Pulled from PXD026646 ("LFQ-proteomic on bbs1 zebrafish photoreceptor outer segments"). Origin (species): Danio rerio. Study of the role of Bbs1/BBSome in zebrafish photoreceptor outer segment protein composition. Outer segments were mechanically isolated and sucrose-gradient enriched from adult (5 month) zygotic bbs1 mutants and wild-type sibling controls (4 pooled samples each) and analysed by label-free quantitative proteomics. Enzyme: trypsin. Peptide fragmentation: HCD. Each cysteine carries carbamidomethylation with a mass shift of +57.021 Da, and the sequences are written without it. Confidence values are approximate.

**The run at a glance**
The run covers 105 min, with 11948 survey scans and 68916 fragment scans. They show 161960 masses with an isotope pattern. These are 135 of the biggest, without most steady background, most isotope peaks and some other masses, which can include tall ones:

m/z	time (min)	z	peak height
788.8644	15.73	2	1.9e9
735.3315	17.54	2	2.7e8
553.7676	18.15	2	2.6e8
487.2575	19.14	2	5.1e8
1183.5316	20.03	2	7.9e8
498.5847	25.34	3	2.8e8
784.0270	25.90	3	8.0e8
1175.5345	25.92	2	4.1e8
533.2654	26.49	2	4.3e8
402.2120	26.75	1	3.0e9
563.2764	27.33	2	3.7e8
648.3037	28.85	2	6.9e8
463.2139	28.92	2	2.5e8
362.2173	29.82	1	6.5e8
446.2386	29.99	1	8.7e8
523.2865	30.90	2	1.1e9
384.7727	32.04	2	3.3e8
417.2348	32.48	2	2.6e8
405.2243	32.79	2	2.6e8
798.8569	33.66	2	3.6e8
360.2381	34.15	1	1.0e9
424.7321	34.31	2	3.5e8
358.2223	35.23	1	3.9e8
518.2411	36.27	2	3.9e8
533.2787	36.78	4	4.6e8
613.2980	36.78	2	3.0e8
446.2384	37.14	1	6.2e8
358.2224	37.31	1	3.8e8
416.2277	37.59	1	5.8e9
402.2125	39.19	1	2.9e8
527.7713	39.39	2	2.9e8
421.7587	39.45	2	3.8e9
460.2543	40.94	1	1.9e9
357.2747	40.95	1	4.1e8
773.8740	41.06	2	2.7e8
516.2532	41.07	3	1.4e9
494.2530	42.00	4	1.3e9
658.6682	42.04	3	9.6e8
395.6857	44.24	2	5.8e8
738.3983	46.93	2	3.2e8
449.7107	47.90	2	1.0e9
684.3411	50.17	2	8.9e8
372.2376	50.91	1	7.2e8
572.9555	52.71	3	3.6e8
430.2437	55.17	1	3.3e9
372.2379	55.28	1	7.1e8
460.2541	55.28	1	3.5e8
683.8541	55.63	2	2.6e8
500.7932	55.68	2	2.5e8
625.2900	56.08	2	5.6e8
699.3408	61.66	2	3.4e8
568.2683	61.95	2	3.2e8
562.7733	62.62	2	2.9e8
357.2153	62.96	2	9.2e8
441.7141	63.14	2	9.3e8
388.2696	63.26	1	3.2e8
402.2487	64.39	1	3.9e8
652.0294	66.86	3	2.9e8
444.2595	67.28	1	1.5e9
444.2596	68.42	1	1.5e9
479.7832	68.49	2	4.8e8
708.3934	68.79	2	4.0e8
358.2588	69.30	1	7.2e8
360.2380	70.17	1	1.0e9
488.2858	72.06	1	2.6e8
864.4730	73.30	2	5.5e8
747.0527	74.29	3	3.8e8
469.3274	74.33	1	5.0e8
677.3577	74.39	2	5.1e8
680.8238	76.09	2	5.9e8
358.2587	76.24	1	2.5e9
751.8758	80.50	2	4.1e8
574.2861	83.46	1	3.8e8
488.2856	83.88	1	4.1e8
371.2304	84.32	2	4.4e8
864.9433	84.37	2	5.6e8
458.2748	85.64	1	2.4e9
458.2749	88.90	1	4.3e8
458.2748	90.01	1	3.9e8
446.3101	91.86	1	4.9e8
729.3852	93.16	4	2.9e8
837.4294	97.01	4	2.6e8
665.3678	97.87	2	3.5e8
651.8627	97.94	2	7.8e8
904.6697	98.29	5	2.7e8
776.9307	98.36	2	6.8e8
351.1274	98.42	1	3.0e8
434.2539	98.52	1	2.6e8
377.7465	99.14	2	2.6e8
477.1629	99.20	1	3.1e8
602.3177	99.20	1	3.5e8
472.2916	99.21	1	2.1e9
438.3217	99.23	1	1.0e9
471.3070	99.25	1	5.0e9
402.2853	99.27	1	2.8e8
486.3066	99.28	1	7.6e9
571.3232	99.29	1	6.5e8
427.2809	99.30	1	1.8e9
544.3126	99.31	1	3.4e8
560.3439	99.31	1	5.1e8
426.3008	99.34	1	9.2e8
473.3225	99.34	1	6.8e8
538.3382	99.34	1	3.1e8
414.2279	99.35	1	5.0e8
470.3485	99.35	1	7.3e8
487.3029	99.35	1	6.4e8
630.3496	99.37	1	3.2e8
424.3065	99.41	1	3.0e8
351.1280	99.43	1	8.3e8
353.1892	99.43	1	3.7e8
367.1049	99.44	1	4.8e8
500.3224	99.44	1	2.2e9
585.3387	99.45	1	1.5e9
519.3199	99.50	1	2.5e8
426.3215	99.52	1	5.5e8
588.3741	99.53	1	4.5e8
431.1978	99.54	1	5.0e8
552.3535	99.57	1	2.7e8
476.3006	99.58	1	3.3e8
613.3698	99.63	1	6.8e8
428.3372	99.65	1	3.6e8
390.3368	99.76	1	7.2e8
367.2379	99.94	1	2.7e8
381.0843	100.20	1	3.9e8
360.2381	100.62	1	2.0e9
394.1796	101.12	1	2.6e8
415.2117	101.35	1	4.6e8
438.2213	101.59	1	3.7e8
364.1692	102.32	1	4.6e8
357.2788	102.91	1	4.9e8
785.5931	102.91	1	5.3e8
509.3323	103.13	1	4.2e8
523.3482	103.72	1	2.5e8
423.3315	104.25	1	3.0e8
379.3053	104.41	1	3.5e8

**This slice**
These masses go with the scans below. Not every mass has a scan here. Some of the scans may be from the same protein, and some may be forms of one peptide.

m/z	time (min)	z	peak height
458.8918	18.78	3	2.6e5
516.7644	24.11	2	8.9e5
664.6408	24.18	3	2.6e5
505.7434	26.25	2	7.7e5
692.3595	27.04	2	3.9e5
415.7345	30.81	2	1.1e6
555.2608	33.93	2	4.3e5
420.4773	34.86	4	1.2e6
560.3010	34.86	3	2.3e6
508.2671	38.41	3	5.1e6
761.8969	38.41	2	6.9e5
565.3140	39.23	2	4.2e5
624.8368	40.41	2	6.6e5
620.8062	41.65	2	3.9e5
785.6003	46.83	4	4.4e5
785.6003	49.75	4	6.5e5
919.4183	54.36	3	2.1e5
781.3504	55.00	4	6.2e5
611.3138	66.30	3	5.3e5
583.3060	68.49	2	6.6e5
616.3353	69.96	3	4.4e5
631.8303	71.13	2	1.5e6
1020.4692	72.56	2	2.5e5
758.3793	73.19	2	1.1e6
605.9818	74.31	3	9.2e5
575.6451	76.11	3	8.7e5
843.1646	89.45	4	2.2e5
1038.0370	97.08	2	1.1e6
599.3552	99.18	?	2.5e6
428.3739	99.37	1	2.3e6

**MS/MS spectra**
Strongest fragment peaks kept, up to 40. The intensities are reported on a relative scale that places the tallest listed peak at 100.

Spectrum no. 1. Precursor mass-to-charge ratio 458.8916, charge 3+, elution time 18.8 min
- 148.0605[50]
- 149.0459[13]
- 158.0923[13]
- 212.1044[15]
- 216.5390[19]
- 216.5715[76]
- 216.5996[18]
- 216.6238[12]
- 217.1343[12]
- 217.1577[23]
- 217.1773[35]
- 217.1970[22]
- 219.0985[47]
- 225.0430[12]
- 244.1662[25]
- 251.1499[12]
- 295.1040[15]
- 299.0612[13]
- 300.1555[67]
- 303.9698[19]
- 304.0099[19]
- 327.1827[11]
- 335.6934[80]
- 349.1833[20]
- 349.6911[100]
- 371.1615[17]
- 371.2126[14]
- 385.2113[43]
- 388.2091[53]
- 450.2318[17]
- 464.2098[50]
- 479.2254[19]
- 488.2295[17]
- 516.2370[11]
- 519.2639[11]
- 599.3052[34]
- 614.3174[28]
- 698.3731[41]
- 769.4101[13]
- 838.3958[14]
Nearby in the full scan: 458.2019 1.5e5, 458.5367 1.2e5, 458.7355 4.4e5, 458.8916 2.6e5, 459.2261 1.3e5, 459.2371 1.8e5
Peak annotations: 158.0923 -> a2; 349.1833 -> y3; 464.2098 -> y4; 479.2254 -> y9-H2O²⁺; 488.2295 -> y9²⁺; 519.2639 -> b5-H2O; 838.3958 -> y8
Potential peptides:
  NATIHTSSVDSSR (75%)
  none of these (25%)

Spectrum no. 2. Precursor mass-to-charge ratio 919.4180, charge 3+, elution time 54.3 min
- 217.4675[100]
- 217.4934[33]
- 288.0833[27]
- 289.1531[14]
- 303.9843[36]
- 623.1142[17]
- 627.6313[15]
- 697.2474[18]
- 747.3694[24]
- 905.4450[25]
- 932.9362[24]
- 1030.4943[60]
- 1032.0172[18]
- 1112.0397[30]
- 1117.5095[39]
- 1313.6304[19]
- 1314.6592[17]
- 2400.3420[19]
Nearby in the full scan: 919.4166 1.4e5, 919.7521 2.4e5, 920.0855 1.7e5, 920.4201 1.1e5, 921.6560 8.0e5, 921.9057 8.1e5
Peak annotations: 288.0833 -> b3; 697.2474 -> b6; 905.4450 -> y8; 1030.4943 -> y19²⁺; 1112.0397 -> y20²⁺; 1117.5095 -> y10; 1313.6304 -> y12
Potential peptides:
  DGDVM[Oxidation]YPVGYSDKPVPDTSVQEADR (90%)

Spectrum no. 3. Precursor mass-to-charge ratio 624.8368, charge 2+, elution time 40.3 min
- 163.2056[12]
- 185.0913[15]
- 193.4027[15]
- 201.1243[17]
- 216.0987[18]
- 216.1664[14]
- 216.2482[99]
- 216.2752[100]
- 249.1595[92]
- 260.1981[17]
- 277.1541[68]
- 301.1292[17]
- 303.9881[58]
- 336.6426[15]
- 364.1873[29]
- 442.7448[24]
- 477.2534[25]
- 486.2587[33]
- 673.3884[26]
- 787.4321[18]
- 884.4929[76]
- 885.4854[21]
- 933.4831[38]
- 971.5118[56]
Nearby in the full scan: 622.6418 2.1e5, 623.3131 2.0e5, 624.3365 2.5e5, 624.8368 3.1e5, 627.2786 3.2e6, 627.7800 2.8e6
Peak annotations: 185.0913 -> int. SP; 201.1243 -> int. LS; 249.1595 -> a2; 260.1981 -> y2; 277.1541 -> b2; 364.1873 -> b3; 442.7448 -> y9²⁺; 477.2534 -> y10-H2O²⁺; 486.2587 -> y10²⁺; 673.3884 -> y7; 787.4321 -> y8; 884.4929 -> y9; 971.5118 -> y10
Potential peptides:
  YLSPNGPTGTLK at M+1 (90%)

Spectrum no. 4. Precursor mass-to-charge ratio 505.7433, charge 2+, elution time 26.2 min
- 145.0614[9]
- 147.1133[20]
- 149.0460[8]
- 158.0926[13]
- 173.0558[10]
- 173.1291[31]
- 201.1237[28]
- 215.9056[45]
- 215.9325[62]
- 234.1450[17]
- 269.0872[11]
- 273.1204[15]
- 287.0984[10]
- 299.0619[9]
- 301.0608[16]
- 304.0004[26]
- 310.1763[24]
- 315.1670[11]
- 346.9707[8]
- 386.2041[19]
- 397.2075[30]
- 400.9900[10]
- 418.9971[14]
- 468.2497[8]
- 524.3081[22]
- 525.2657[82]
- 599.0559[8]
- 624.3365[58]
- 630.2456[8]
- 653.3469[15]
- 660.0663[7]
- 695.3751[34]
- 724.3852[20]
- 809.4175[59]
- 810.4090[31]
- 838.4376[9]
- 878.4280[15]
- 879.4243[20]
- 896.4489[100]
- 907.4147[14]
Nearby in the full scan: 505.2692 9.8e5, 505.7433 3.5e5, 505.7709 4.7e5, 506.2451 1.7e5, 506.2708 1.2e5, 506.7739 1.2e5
Peak annotations: 145.0614 -> a2; 147.1133 -> y1; 173.0558 -> b2; 269.0872 -> b3-H2O; 287.0984 -> b3; 310.1763 -> y2; 524.3081 -> y4; 653.3469 -> y5; 724.3852 -> y6; 838.4376 -> y7; 878.4280 -> y8-NH3
Potential peptides:
  DGNAETIYK (99%)

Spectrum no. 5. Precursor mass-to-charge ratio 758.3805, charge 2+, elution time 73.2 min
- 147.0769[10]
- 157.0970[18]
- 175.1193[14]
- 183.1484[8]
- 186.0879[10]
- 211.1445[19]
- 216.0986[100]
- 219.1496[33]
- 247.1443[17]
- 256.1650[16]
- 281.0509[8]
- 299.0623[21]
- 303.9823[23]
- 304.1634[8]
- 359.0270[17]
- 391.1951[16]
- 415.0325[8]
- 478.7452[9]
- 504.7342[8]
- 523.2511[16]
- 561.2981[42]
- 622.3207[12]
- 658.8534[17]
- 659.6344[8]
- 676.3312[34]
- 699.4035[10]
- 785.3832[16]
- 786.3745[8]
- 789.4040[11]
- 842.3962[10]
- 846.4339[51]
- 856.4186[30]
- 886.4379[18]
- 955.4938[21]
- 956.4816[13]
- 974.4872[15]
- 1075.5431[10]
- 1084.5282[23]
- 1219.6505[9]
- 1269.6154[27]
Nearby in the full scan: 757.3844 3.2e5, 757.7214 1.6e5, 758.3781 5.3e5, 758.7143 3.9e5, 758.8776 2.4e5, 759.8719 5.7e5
Peak annotations: 219.1496 -> a2; 247.1443 -> b2; 304.1634 -> b3; 391.1951 -> y3-H2O; 523.2511 -> y4; 622.3207 -> y5; 785.3832 -> y6; 856.4186 -> y7; 955.4938 -> y8; 1084.5282 -> y9; 1269.6154 -> y11
Potential peptides:
  VFGQEVAYVNFDK (99%)

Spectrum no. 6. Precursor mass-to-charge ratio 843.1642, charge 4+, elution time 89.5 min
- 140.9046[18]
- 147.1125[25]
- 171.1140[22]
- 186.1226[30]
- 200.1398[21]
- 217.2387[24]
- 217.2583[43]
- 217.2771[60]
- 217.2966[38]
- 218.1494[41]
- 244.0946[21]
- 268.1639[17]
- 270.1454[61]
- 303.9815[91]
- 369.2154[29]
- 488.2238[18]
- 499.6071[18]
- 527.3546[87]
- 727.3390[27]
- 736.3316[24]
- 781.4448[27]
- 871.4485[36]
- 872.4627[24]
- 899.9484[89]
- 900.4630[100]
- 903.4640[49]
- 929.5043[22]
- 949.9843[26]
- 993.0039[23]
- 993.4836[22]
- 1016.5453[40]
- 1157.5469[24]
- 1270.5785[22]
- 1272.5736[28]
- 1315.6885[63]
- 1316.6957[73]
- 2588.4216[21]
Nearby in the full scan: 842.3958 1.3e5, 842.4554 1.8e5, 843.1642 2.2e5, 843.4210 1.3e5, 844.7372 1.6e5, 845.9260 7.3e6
Peak annotations: no assignments
Potential peptides: not identified
Several fragments fit a peptide of similar m/z: TPAVGELLCTDPLVAK (2+, m/z 842.45): 147.1125 -> y1; 218.1494 -> y2; 270.1454 -> b3; 369.2154 -> b4; 527.3546 -> y5; 781.4448 -> b8; 903.4640 -> y8; 1016.5453 -> y9; 1157.5469 -> b11; 1315.6885 -> y12

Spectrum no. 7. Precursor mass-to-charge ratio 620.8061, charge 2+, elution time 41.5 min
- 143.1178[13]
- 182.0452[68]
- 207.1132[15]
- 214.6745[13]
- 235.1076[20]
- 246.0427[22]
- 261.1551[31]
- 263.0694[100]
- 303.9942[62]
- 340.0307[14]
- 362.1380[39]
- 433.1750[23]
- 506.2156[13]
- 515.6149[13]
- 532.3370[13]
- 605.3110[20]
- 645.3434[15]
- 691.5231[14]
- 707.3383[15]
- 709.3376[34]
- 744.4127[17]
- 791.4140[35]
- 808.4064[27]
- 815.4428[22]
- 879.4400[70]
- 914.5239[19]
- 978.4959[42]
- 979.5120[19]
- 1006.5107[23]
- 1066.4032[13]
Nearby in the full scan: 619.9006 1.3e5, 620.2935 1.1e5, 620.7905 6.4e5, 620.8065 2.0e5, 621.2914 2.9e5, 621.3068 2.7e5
Peak annotations: 207.1132 -> a2; 235.1076 -> b2; 433.1750 -> b4-NH3; 605.3110 -> y5; 791.4140 -> y7; 1006.5107 -> y9
Potential peptides:
  FSSQSVSELEK (70%)
  none of these (30%)
Probably mixed in: DM[Oxidation]VAVM[Oxidation]MAVNK (2+, m/z 620.79): 261.1551 -> y2; 263.0694 -> b2; 362.1380 -> b3; 709.3376 -> y6; 808.4064 -> y7; 879.4400 -> y8

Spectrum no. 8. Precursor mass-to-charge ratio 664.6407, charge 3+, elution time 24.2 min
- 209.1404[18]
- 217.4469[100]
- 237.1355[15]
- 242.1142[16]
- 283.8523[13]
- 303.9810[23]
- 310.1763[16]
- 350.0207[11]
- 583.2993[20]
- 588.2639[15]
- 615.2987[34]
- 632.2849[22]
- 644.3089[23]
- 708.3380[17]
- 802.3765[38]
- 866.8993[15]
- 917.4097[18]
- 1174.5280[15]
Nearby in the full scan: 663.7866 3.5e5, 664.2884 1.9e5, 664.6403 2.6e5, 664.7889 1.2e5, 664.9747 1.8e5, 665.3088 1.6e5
Peak annotations: 242.1142 -> b3-H2O; 644.3089 -> y11²⁺; 708.3380 -> y12²⁺; 802.3765 -> y14²⁺; 866.8993 -> y15²⁺; 1174.5280 -> y10
Potential peptides:
  SATESTQLTADSHHTSYR (90%)

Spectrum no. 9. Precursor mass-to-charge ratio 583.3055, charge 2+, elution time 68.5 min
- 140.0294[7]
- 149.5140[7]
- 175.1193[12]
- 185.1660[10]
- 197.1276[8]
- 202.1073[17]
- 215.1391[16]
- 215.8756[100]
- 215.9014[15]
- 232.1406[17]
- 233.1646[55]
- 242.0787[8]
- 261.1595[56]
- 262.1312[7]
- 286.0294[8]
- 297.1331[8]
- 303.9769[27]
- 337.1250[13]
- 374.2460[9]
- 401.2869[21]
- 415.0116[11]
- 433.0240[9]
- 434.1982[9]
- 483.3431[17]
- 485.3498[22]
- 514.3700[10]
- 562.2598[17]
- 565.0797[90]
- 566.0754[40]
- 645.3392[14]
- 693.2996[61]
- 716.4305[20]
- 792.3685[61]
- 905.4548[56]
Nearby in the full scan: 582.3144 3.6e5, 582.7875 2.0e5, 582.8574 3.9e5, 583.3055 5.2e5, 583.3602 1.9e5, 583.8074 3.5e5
Peak annotations: 175.1193 -> y1; 232.1406 -> y2; 233.1646 -> a2; 261.1595 -> b2; 374.2460 -> b3; 434.1982 -> y4; 562.2598 -> y5; 693.2996 -> y6; 792.3685 -> y7; 905.4548 -> y8
Potential peptides:
  FLIVMQSDGR (99%)

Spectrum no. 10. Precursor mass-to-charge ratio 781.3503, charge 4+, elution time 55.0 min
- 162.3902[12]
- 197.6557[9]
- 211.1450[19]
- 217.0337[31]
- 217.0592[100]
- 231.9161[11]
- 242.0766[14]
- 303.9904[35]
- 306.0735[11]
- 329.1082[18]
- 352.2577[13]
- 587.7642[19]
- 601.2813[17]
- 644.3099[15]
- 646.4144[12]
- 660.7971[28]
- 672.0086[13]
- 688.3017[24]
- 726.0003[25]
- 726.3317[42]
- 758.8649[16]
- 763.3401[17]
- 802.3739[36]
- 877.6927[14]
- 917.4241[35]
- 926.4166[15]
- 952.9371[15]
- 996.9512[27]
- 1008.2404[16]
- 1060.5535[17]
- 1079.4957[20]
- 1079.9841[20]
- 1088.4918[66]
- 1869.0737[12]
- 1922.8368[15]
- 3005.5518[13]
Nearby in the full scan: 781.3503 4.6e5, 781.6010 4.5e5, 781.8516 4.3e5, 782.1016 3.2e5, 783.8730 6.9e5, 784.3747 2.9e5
Peak annotations: 242.0766 -> b3-H2O; 329.1082 -> b4-H2O; 587.7642 -> y10²⁺; 601.2813 -> int. PIMMQ; 644.3099 -> y11²⁺; 688.3017 -> b7; 726.0003 -> y20³⁺; 726.3317 -> y20³⁺ M+1; 758.8649 -> y13²⁺; 802.3739 -> y14²⁺; 917.4241 -> y16²⁺; 952.9371 -> y17²⁺; 1079.4957 -> y20-H2O²⁺; 1079.9841 -> y20-NH3²⁺; 1088.4918 -> y20²⁺
Potential peptides:
  DGSSPIMMQPSSATESTQLTADSHHTSYR (90%)

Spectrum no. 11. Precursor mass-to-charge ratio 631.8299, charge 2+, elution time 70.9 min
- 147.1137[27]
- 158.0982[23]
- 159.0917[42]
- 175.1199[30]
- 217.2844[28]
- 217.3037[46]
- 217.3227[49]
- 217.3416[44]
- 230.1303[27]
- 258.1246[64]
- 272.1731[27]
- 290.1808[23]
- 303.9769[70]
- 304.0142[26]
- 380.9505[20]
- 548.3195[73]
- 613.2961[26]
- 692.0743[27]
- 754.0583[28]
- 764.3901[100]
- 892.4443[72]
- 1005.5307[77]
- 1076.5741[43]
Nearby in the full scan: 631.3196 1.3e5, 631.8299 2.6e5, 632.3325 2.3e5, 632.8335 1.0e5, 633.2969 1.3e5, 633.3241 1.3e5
Peak annotations: 159.0917 -> immonium W; 175.1199 -> y1; 230.1303 -> a2; 258.1246 -> b2; 548.3195 -> y4; 764.3901 -> y6; 892.4443 -> y7; 1005.5307 -> y8; 1076.5741 -> y9
Potential peptides:
  WALQSEPYLR (99%)

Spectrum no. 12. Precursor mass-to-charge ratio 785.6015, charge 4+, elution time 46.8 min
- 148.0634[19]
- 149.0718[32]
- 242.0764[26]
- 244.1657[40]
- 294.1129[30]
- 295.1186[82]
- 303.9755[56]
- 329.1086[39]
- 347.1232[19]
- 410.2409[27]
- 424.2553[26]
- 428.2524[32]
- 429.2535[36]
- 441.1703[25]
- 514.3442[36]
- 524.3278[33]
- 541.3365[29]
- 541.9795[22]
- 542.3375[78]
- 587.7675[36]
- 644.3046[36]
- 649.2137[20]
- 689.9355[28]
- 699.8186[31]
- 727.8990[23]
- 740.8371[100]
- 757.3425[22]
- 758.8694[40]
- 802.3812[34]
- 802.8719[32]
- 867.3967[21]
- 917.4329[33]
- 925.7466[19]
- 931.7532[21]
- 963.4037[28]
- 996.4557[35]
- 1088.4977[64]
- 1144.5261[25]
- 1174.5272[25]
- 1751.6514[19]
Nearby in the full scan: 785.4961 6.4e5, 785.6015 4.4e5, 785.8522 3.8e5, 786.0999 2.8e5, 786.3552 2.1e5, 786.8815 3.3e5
Peak annotations: 242.0764 -> b3-H2O; 329.1086 -> b4-H2O; 347.1232 -> b4; 587.7675 -> y10²⁺; 644.3046 -> y11²⁺; 699.8186 -> y12-NH3²⁺; 758.8694 -> y13²⁺; 802.3812 -> y14²⁺; 917.4329 -> y16²⁺; 963.4037 -> b9; 996.4557 -> y18²⁺; 1088.4977 -> y20²⁺; 1174.5272 -> y10
Potential peptides:
  DGSSPIM[Oxidation]MQPSSATESTQLTADSHHTSYR at M+1 (50%)
  DGSSPIMM[Oxidation]QPSSATESTQLTADSHHTSYR at M+1 (40%)

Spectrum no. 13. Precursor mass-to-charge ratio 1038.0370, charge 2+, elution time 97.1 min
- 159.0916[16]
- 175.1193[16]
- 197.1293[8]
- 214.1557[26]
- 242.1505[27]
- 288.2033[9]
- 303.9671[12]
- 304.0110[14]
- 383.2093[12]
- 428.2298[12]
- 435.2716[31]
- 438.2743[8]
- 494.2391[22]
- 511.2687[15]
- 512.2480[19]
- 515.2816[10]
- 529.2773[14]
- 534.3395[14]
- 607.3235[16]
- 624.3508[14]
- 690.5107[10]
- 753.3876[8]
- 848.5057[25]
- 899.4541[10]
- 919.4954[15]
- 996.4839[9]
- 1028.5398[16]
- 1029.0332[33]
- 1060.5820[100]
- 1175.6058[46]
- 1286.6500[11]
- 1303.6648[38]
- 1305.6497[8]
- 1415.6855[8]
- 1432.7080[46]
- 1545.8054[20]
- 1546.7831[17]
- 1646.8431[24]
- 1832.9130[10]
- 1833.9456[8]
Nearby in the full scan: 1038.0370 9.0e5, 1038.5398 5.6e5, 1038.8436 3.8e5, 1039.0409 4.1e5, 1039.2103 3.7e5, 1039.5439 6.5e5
Peak annotations: 159.0916 -> immonium W; 175.1193 -> y1; 214.1557 -> a2; 242.1505 -> b2; 288.2033 -> y2; 428.2298 -> b3; 435.2716 -> y3; 511.2687 -> b4-H2O; 512.2480 -> b4-NH3; 529.2773 -> b4; 534.3395 -> y4; 624.3508 -> b5-H2O; 753.3876 -> b6-H2O; 848.5057 -> y7; 899.4541 -> b7; 996.4839 -> b8-H2O; 1060.5820 -> y9; 1175.6058 -> y10; 1286.6500 -> y11-NH3; 1303.6648 -> y11; 1415.6855 -> y12-NH3; 1432.7080 -> y12; 1545.8054 -> y13; 1646.8431 -> y14; 1832.9130 -> y15
Potential peptides:
  QIWTLEQDPDSQVVFLR at M+1 (99%)

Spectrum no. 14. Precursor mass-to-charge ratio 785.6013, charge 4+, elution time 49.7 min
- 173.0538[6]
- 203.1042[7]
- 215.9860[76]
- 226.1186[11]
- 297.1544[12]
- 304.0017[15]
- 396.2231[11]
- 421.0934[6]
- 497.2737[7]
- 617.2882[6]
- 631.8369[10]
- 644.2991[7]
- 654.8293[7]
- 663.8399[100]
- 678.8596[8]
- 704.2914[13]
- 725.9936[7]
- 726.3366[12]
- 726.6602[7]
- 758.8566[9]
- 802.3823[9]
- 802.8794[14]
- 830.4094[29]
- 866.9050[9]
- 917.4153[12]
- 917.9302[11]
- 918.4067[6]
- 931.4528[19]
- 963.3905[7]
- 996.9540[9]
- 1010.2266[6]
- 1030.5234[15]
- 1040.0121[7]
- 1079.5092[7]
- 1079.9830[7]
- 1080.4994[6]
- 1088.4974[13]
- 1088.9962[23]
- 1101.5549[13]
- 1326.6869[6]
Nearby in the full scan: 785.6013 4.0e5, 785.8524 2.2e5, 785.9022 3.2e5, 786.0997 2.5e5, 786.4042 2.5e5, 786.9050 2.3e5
Peak annotations: 173.0538 -> b2; 644.2991 -> y11²⁺; 704.2914 -> b7; 725.9936 -> y20³⁺; 758.8566 -> y13²⁺; 802.3823 -> y14²⁺; 802.8794 -> y14²⁺ M+1; 866.9050 -> y15²⁺; 917.4153 -> y16²⁺; 963.3905 -> b9; 1079.5092 -> y20-H2O²⁺; 1079.9830 -> y20-NH3²⁺; 1088.4974 -> y20²⁺; 1088.9962 -> y20²⁺ M+1
Potential peptides:
  DGSSPIM[Oxidation]MQPSSATESTQLTADSHHTSYR at M+1 (80%)
  DGSSPIMM[Oxidation]QPSSATESTQLTADSHHTSYR at M+1 (10%)

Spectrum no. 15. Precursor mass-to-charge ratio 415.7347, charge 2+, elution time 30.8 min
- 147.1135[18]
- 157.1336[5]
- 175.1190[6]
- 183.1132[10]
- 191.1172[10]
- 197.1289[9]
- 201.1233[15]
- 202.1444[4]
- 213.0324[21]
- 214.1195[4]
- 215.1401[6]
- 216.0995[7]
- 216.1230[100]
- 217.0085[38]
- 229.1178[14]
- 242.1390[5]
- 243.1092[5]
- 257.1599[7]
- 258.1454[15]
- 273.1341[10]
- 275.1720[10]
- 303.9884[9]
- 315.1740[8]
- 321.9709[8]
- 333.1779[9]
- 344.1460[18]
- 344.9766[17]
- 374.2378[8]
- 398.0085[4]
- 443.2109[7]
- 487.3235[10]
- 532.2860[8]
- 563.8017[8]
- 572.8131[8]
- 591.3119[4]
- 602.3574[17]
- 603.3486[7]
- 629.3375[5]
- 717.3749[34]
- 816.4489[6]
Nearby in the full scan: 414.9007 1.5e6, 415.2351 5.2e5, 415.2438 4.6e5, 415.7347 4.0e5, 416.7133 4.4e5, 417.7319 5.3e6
Peak annotations: 147.1135 -> y1; 201.1233 -> a2; 229.1178 -> b2; 257.1599 -> y2-H2O; 258.1454 -> y2-NH3; 275.1720 -> y2; 344.1460 -> b3; 374.2378 -> y3; 443.2109 -> int. DDLV; 487.3235 -> y4; 602.3574 -> y5; 717.3749 -> y6
Potential peptides:
  LDDLVQK (95%)

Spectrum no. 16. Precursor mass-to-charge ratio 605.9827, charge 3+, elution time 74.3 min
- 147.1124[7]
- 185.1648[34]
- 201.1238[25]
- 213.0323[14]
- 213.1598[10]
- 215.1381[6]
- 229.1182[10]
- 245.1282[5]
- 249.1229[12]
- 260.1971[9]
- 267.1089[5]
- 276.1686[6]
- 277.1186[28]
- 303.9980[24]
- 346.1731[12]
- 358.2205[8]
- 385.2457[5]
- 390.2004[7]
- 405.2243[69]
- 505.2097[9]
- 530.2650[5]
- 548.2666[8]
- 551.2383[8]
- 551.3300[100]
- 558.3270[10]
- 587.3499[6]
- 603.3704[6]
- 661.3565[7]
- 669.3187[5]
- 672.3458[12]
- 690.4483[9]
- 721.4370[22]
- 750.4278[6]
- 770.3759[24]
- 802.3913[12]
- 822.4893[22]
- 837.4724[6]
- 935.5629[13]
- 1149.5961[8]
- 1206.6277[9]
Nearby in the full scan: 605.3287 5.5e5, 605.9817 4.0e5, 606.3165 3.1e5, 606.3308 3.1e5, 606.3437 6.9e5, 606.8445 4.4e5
Peak annotations: 147.1124 -> y1; 185.1648 -> a2; 213.1598 -> b2; 260.1971 -> y2; 603.3704 -> y5; 672.3458 -> y12²⁺; 750.4278 -> y6; 802.3913 -> y14²⁺; 837.4724 -> y7; 1149.5961 -> y10; 1206.6277 -> y11
Potential peptides:
  LVMEHGPNTSFTLELK (99%)

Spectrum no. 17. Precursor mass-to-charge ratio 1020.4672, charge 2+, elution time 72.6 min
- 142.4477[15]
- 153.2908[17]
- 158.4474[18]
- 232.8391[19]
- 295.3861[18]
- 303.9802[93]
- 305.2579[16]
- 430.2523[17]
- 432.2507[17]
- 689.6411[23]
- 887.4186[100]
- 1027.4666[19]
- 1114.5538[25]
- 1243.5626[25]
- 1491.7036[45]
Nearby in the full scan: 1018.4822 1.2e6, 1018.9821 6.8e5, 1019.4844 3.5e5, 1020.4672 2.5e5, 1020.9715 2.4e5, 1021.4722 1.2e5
Peak annotations: 432.2507 -> y4; 887.4186 -> y8; 1114.5538 -> y10; 1491.7036 -> y13
Potential peptides:
  DYGNVTFENLPNDESIGR (60%)
  none of these (40%)

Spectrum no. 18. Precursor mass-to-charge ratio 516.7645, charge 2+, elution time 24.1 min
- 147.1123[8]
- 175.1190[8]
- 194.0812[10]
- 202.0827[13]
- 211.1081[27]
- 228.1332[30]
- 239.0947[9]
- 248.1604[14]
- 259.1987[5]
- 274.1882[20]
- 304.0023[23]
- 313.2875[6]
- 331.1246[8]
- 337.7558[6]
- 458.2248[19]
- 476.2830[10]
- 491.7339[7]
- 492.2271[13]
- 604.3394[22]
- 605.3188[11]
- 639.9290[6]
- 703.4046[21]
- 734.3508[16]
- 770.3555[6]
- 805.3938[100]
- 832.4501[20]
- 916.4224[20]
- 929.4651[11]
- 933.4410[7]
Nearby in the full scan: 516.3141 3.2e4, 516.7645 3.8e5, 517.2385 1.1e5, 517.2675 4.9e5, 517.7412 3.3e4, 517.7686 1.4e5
Peak annotations: 147.1123 -> y1; 211.1081 -> b2-NH3; 228.1332 -> b2; 248.1604 -> y2; 458.2248 -> y8-H2O²⁺; 492.2271 -> y4; 605.3188 -> y5; 734.3508 -> y6; 805.3938 -> y7; 916.4224 -> y8-NH3; 933.4410 -> y8
Potential peptides:
  VQAELDETK (99%)
Probably mixed in: NSEVQSTLR (2+, m/z 517.27): 175.1190 -> y1; 202.0827 -> b2; 331.1246 -> b3; 476.2830 -> y4; 604.3394 -> y5; 703.4046 -> y6; 832.4501 -> y7

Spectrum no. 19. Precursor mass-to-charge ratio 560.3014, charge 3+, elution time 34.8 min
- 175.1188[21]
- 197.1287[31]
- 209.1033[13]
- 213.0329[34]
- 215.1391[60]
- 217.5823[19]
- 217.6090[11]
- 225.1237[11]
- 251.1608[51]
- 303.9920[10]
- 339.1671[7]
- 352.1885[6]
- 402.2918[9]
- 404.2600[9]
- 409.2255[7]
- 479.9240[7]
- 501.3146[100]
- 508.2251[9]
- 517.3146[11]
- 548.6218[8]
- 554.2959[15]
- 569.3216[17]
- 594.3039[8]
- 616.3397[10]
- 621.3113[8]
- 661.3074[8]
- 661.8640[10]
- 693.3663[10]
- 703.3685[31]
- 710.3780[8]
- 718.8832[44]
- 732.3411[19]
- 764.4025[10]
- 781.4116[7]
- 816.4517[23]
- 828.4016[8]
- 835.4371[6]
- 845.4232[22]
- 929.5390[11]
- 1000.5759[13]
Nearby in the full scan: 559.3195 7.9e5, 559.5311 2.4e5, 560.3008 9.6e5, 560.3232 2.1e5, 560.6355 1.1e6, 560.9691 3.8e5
Peak annotations: 175.1188 -> y1; 209.1033 -> int. AH; 215.1391 -> a2; 225.1237 -> b2-H2O; 251.1608 -> y4²⁺; 339.1671 -> b3-H2O; 352.1885 -> y6²⁺; 404.2600 -> y3; 501.3146 -> y4; 554.2959 -> p-H2O³⁺; 569.3216 -> y10²⁺; 616.3397 -> y5; 661.3074 -> b6-H2O; 661.8640 -> y12²⁺; 703.3685 -> y6; 718.8832 -> y13²⁺; 732.3411 -> b7-H2O; 816.4517 -> y7; 845.4232 -> b8-H2O; 929.5390 -> y8; 1000.5759 -> y9
Potential peptides:
  EINNAHAILSDPTKR (99%)

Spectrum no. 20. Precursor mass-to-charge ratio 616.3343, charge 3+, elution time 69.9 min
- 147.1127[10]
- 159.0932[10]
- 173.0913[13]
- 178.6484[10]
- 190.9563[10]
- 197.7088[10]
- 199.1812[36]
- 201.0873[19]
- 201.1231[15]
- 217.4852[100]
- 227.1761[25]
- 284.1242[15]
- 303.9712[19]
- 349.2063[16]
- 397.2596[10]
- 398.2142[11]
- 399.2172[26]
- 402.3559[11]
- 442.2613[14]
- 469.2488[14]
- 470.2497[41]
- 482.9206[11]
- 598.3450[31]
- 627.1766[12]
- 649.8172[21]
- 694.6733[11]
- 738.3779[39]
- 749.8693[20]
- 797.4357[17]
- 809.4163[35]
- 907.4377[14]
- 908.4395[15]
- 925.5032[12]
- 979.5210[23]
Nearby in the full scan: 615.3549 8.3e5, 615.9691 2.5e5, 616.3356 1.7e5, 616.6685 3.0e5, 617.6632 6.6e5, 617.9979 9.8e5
Peak annotations: 147.1127 -> y1; 199.1812 -> a2; 227.1761 -> b2; 284.1242 -> int. APD; 397.2596 -> y3; 738.3779 -> y6; 797.4357 -> b7; 809.4163 -> y7; 925.5032 -> b9; 979.5210 -> y9
Potential peptides:
  ILAELQEAGIAPDEHLK (99%)

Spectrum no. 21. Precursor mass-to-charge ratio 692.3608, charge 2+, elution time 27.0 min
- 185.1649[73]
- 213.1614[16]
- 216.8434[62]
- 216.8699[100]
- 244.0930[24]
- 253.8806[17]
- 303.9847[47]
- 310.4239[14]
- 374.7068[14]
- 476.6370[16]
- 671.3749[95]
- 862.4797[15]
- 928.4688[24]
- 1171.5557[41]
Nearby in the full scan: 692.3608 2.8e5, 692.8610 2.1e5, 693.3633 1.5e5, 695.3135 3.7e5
Peak annotations: 185.1649 -> a2; 213.1614 -> b2; 244.0930 -> int. NE; 671.3749 -> y6; 928.4688 -> y8; 1171.5557 -> y10
Potential peptides:
  VINEEQPAEVQK (90%)

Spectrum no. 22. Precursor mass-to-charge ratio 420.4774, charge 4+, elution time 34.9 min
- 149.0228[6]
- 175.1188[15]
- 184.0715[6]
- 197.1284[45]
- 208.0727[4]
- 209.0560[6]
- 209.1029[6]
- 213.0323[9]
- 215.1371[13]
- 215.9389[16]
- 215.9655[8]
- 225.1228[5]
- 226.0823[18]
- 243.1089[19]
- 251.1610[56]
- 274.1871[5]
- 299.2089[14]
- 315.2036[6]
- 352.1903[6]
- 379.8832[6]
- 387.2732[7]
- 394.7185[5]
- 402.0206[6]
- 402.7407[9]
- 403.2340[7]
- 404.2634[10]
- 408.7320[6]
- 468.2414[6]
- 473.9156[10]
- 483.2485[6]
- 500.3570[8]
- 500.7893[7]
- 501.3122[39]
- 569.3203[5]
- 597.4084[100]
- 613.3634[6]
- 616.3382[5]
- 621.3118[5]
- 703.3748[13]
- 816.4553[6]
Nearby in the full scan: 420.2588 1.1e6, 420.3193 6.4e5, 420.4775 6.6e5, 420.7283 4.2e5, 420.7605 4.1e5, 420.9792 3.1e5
Same neutral mass as scan 19, at another charge and at about the same time. The peaks in common include scan 19's y3, y4, y4²⁺, y5, y6, y6²⁺, y7 and y10²⁺.
Peak annotations: 175.1188 -> y1; 215.1371 -> a2; 225.1228 -> b2-H2O; 251.1610 -> y4²⁺; 352.1903 -> y6²⁺; 379.8832 -> y10³⁺; 404.2634 -> y3; 408.7320 -> y7²⁺; 500.7893 -> y9²⁺; 501.3122 -> y4; 569.3203 -> y10²⁺; 616.3382 -> y5; 703.3748 -> y6; 816.4553 -> y7
Potential peptides:
  EINNAHAILSDPTKR (99%)

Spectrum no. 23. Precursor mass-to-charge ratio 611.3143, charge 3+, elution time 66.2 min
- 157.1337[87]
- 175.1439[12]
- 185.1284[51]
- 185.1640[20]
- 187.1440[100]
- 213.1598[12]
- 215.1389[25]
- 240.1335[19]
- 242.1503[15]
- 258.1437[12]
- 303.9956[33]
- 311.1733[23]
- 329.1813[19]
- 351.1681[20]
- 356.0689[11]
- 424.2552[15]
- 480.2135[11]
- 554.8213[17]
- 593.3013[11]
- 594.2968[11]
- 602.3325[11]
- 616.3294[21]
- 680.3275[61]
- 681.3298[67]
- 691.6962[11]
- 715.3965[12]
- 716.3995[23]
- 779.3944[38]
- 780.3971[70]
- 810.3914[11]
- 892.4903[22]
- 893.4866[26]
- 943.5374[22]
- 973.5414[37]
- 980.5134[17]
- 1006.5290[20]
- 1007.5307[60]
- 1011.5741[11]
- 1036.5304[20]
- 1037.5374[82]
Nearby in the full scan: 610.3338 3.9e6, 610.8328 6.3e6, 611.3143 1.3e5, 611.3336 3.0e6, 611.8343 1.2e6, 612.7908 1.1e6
Peak annotations: 185.1640 -> a2; 213.1598 -> b2; 810.3914 -> y14²⁺
Potential peptides:
  LVM[Oxidation]EHGPNTSFTLELK (60%)
  none of these (40%)

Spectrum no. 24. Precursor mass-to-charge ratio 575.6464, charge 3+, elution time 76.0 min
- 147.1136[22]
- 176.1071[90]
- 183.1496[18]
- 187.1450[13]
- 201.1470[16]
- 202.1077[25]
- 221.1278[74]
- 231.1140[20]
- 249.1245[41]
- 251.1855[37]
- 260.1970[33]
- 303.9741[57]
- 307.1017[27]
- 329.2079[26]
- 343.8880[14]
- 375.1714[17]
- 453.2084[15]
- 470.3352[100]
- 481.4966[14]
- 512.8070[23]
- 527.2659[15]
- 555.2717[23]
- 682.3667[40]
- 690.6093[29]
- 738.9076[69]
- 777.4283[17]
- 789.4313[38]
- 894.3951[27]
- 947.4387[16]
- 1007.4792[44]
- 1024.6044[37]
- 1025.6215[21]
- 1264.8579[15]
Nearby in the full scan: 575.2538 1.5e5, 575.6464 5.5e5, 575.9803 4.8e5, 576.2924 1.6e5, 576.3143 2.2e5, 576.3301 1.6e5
Peak annotations: 147.1136 -> y1; 187.1450 -> y3²⁺; 221.1278 -> a2; 231.1140 -> b2-H2O; 249.1245 -> b2; 260.1970 -> y2; 453.2084 -> int. ISDH; 470.3352 -> y4; 512.8070 -> y9²⁺; 682.3667 -> y12²⁺; 738.9076 -> y13²⁺; 789.4313 -> y14²⁺; 1024.6044 -> y9
Potential peptides:
  FTISDHPQTIDPLLK (99%)

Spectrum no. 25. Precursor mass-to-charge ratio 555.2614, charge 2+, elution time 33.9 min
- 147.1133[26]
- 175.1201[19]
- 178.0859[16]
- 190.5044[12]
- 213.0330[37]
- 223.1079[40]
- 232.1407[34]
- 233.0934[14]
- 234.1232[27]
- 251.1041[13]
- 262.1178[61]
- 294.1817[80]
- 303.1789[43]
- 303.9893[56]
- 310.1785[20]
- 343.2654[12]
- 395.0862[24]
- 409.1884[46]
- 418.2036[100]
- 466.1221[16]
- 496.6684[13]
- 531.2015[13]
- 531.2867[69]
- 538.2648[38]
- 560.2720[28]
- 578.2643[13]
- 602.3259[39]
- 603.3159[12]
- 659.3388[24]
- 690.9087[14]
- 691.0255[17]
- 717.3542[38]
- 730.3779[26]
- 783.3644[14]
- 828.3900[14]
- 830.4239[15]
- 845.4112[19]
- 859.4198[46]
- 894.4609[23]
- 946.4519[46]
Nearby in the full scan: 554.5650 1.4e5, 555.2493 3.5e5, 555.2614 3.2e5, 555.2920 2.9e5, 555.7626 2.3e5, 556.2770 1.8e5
Peak annotations: 147.1133 -> y1; 223.1079 -> a2; 233.0934 -> b2-H2O; 251.1041 -> b2; 310.1785 -> y2; 560.2720 -> y4; 659.3388 -> y5; 730.3779 -> y6; 859.4198 -> y7; 946.4519 -> y8
Potential peptides:
  YSEAVSYYK (99%)

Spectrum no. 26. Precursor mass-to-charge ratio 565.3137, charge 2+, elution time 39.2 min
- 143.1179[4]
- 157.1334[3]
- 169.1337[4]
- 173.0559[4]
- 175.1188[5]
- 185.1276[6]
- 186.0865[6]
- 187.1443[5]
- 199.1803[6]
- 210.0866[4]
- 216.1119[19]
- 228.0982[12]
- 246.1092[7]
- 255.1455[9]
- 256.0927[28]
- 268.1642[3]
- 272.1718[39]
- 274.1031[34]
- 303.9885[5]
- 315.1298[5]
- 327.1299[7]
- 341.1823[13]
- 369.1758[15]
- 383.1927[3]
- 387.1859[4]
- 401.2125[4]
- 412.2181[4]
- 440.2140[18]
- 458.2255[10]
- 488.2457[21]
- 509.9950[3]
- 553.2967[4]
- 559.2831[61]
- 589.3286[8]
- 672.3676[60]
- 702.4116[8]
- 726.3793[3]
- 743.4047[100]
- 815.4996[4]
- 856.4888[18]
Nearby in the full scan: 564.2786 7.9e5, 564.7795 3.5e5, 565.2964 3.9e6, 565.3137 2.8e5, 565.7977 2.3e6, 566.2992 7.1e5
Peak annotations: 186.0865 -> b2; 315.1298 -> b3; 589.3286 -> y6; 702.4116 -> y7; 815.4996 -> y8
Potential peptides:
  ANELLSGAVQK (90%)
Probably mixed in: DGTIAIASEPR (2+, m/z 565.30): 173.0559 -> b2; 175.1188 -> y1; 272.1718 -> y2; 274.1031 -> b3; 387.1859 -> b4; 401.2125 -> y3; 458.2255 -> b5; 488.2457 -> y4; 559.2831 -> y5; 672.3676 -> y6; 743.4047 -> y7; 856.4888 -> y8

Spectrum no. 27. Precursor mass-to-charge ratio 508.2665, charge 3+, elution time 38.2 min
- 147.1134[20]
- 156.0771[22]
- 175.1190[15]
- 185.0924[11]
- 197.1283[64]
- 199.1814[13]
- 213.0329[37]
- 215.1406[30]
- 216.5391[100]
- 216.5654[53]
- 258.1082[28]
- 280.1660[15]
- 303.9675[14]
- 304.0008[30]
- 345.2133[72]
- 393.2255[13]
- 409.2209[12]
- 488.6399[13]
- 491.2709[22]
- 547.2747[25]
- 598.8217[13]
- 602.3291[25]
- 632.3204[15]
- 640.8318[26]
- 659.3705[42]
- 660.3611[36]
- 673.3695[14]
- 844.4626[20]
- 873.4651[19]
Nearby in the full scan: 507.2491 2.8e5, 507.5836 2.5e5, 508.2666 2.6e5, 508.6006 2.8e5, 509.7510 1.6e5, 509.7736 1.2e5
Compared with scan 22, the neutral mass is about 156.10 Da lighter. Moved by the same mass, divided by the ion's charge: scan 22's y4 to 345.2133 (y3 here), y6 to 547.2747 (y5 here), y7 to 660.3611 (y6 here), y10²⁺ to 491.2709 (y9²⁺ here).
Peak annotations: 147.1134 -> y1; 215.1406 -> a2; 345.2133 -> y3; 393.2255 -> int. AHAI; 491.2709 -> y9²⁺; 547.2747 -> y5; 632.3204 -> y12-NH3²⁺; 640.8318 -> y12²⁺; 660.3611 -> y6; 844.4626 -> y8
Potential peptides:
  EINNAHAILSDPTK (99%)

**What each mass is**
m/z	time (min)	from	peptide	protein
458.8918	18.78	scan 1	NATIHTSSVDSSR (uncertain)	plppr4b, if the peptide is right
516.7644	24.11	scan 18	VQAELDETK	ykt6
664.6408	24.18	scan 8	SATESTQLTADSHHTSYR	dnajc5ab
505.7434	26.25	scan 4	DGNAETIYK	mmab
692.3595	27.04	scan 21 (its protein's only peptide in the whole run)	VINEEQPAEVQK	tmem165 (rests on one peptide)
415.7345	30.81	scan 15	LDDLVQK	ykt6
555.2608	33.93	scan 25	YSEAVSYYK	sgta
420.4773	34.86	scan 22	EINNAHAILSDPTKR	dnajc5ab
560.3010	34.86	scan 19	EINNAHAILSDPTKR	dnajc5ab
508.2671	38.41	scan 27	EINNAHAILSDPTK	dnajc5ab
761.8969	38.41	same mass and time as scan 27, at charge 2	EINNAHAILSDPTK	dnajc5ab
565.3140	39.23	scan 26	ANELLSGAVQK	arg1
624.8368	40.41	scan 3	YLSPNGPTGTLK at M+1	fscn2a
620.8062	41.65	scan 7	FSSQSVSELEK (uncertain)	mmab, if the peptide is right
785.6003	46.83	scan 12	DGSSPIM[Oxidation]MQPSSATESTQLTADSHHTSYR at M+1 (site uncertain)	dnajc5ab
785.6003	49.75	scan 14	DGSSPIM[Oxidation]MQPSSATESTQLTADSHHTSYR at M+1 (site uncertain)	dnajc5ab
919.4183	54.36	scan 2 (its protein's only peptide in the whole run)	DGDVM[Oxidation]YPVGYSDKPVPDTSVQEADR	emc4 (rests on one peptide)
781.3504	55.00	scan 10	DGSSPIMMQPSSATESTQLTADSHHTSYR	dnajc5ab
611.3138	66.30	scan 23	LVM[Oxidation]EHGPNTSFTLELK (uncertain)	fscn2a, if the peptide is right
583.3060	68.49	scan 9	FLIVMQSDGR	fscn2a
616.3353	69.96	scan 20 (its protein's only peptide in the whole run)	ILAELQEAGIAPDEHLK	exog (rests on one peptide)
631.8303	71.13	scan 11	WALQSEPYLR	fscn2a
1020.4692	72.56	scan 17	DYGNVTFENLPNDESIGR (uncertain)	arg1, if the peptide is right
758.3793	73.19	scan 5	VFGQEVAYVNFDK	vtg1
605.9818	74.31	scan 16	LVMEHGPNTSFTLELK	fscn2a
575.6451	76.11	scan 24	FTISDHPQTIDPLLK	cand1
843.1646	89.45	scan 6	not assigned	-
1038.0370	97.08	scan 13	QIWTLEQDPDSQVVFLR at M+1	fscn2a
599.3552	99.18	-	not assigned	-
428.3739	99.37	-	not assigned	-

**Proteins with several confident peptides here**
- Scans 3, 9, 11, 13 and 16: 5 peptides of Fascin (fscn2a, A0A8M6YWM1). These scans cover residues 44-60, 88-107, 198-213 and 226-237 of its 490 residues. Scan 23 may belong here too.
- Scans 8, 10, 12, 14, 19, 22 and 27: 4 peptides of DnaJ homolog subfamily C member 5 (dnajc5ab, E7FF34). These scans cover residues 60-74 and 166-194 of its 199 residues.
- Scans 15 and 18: 2 peptides of Synaptobrevin homolog YKT6 (ykt6, Q7ZUN8). These scans cover residues 142-150 and 167-173 of its 198 residues.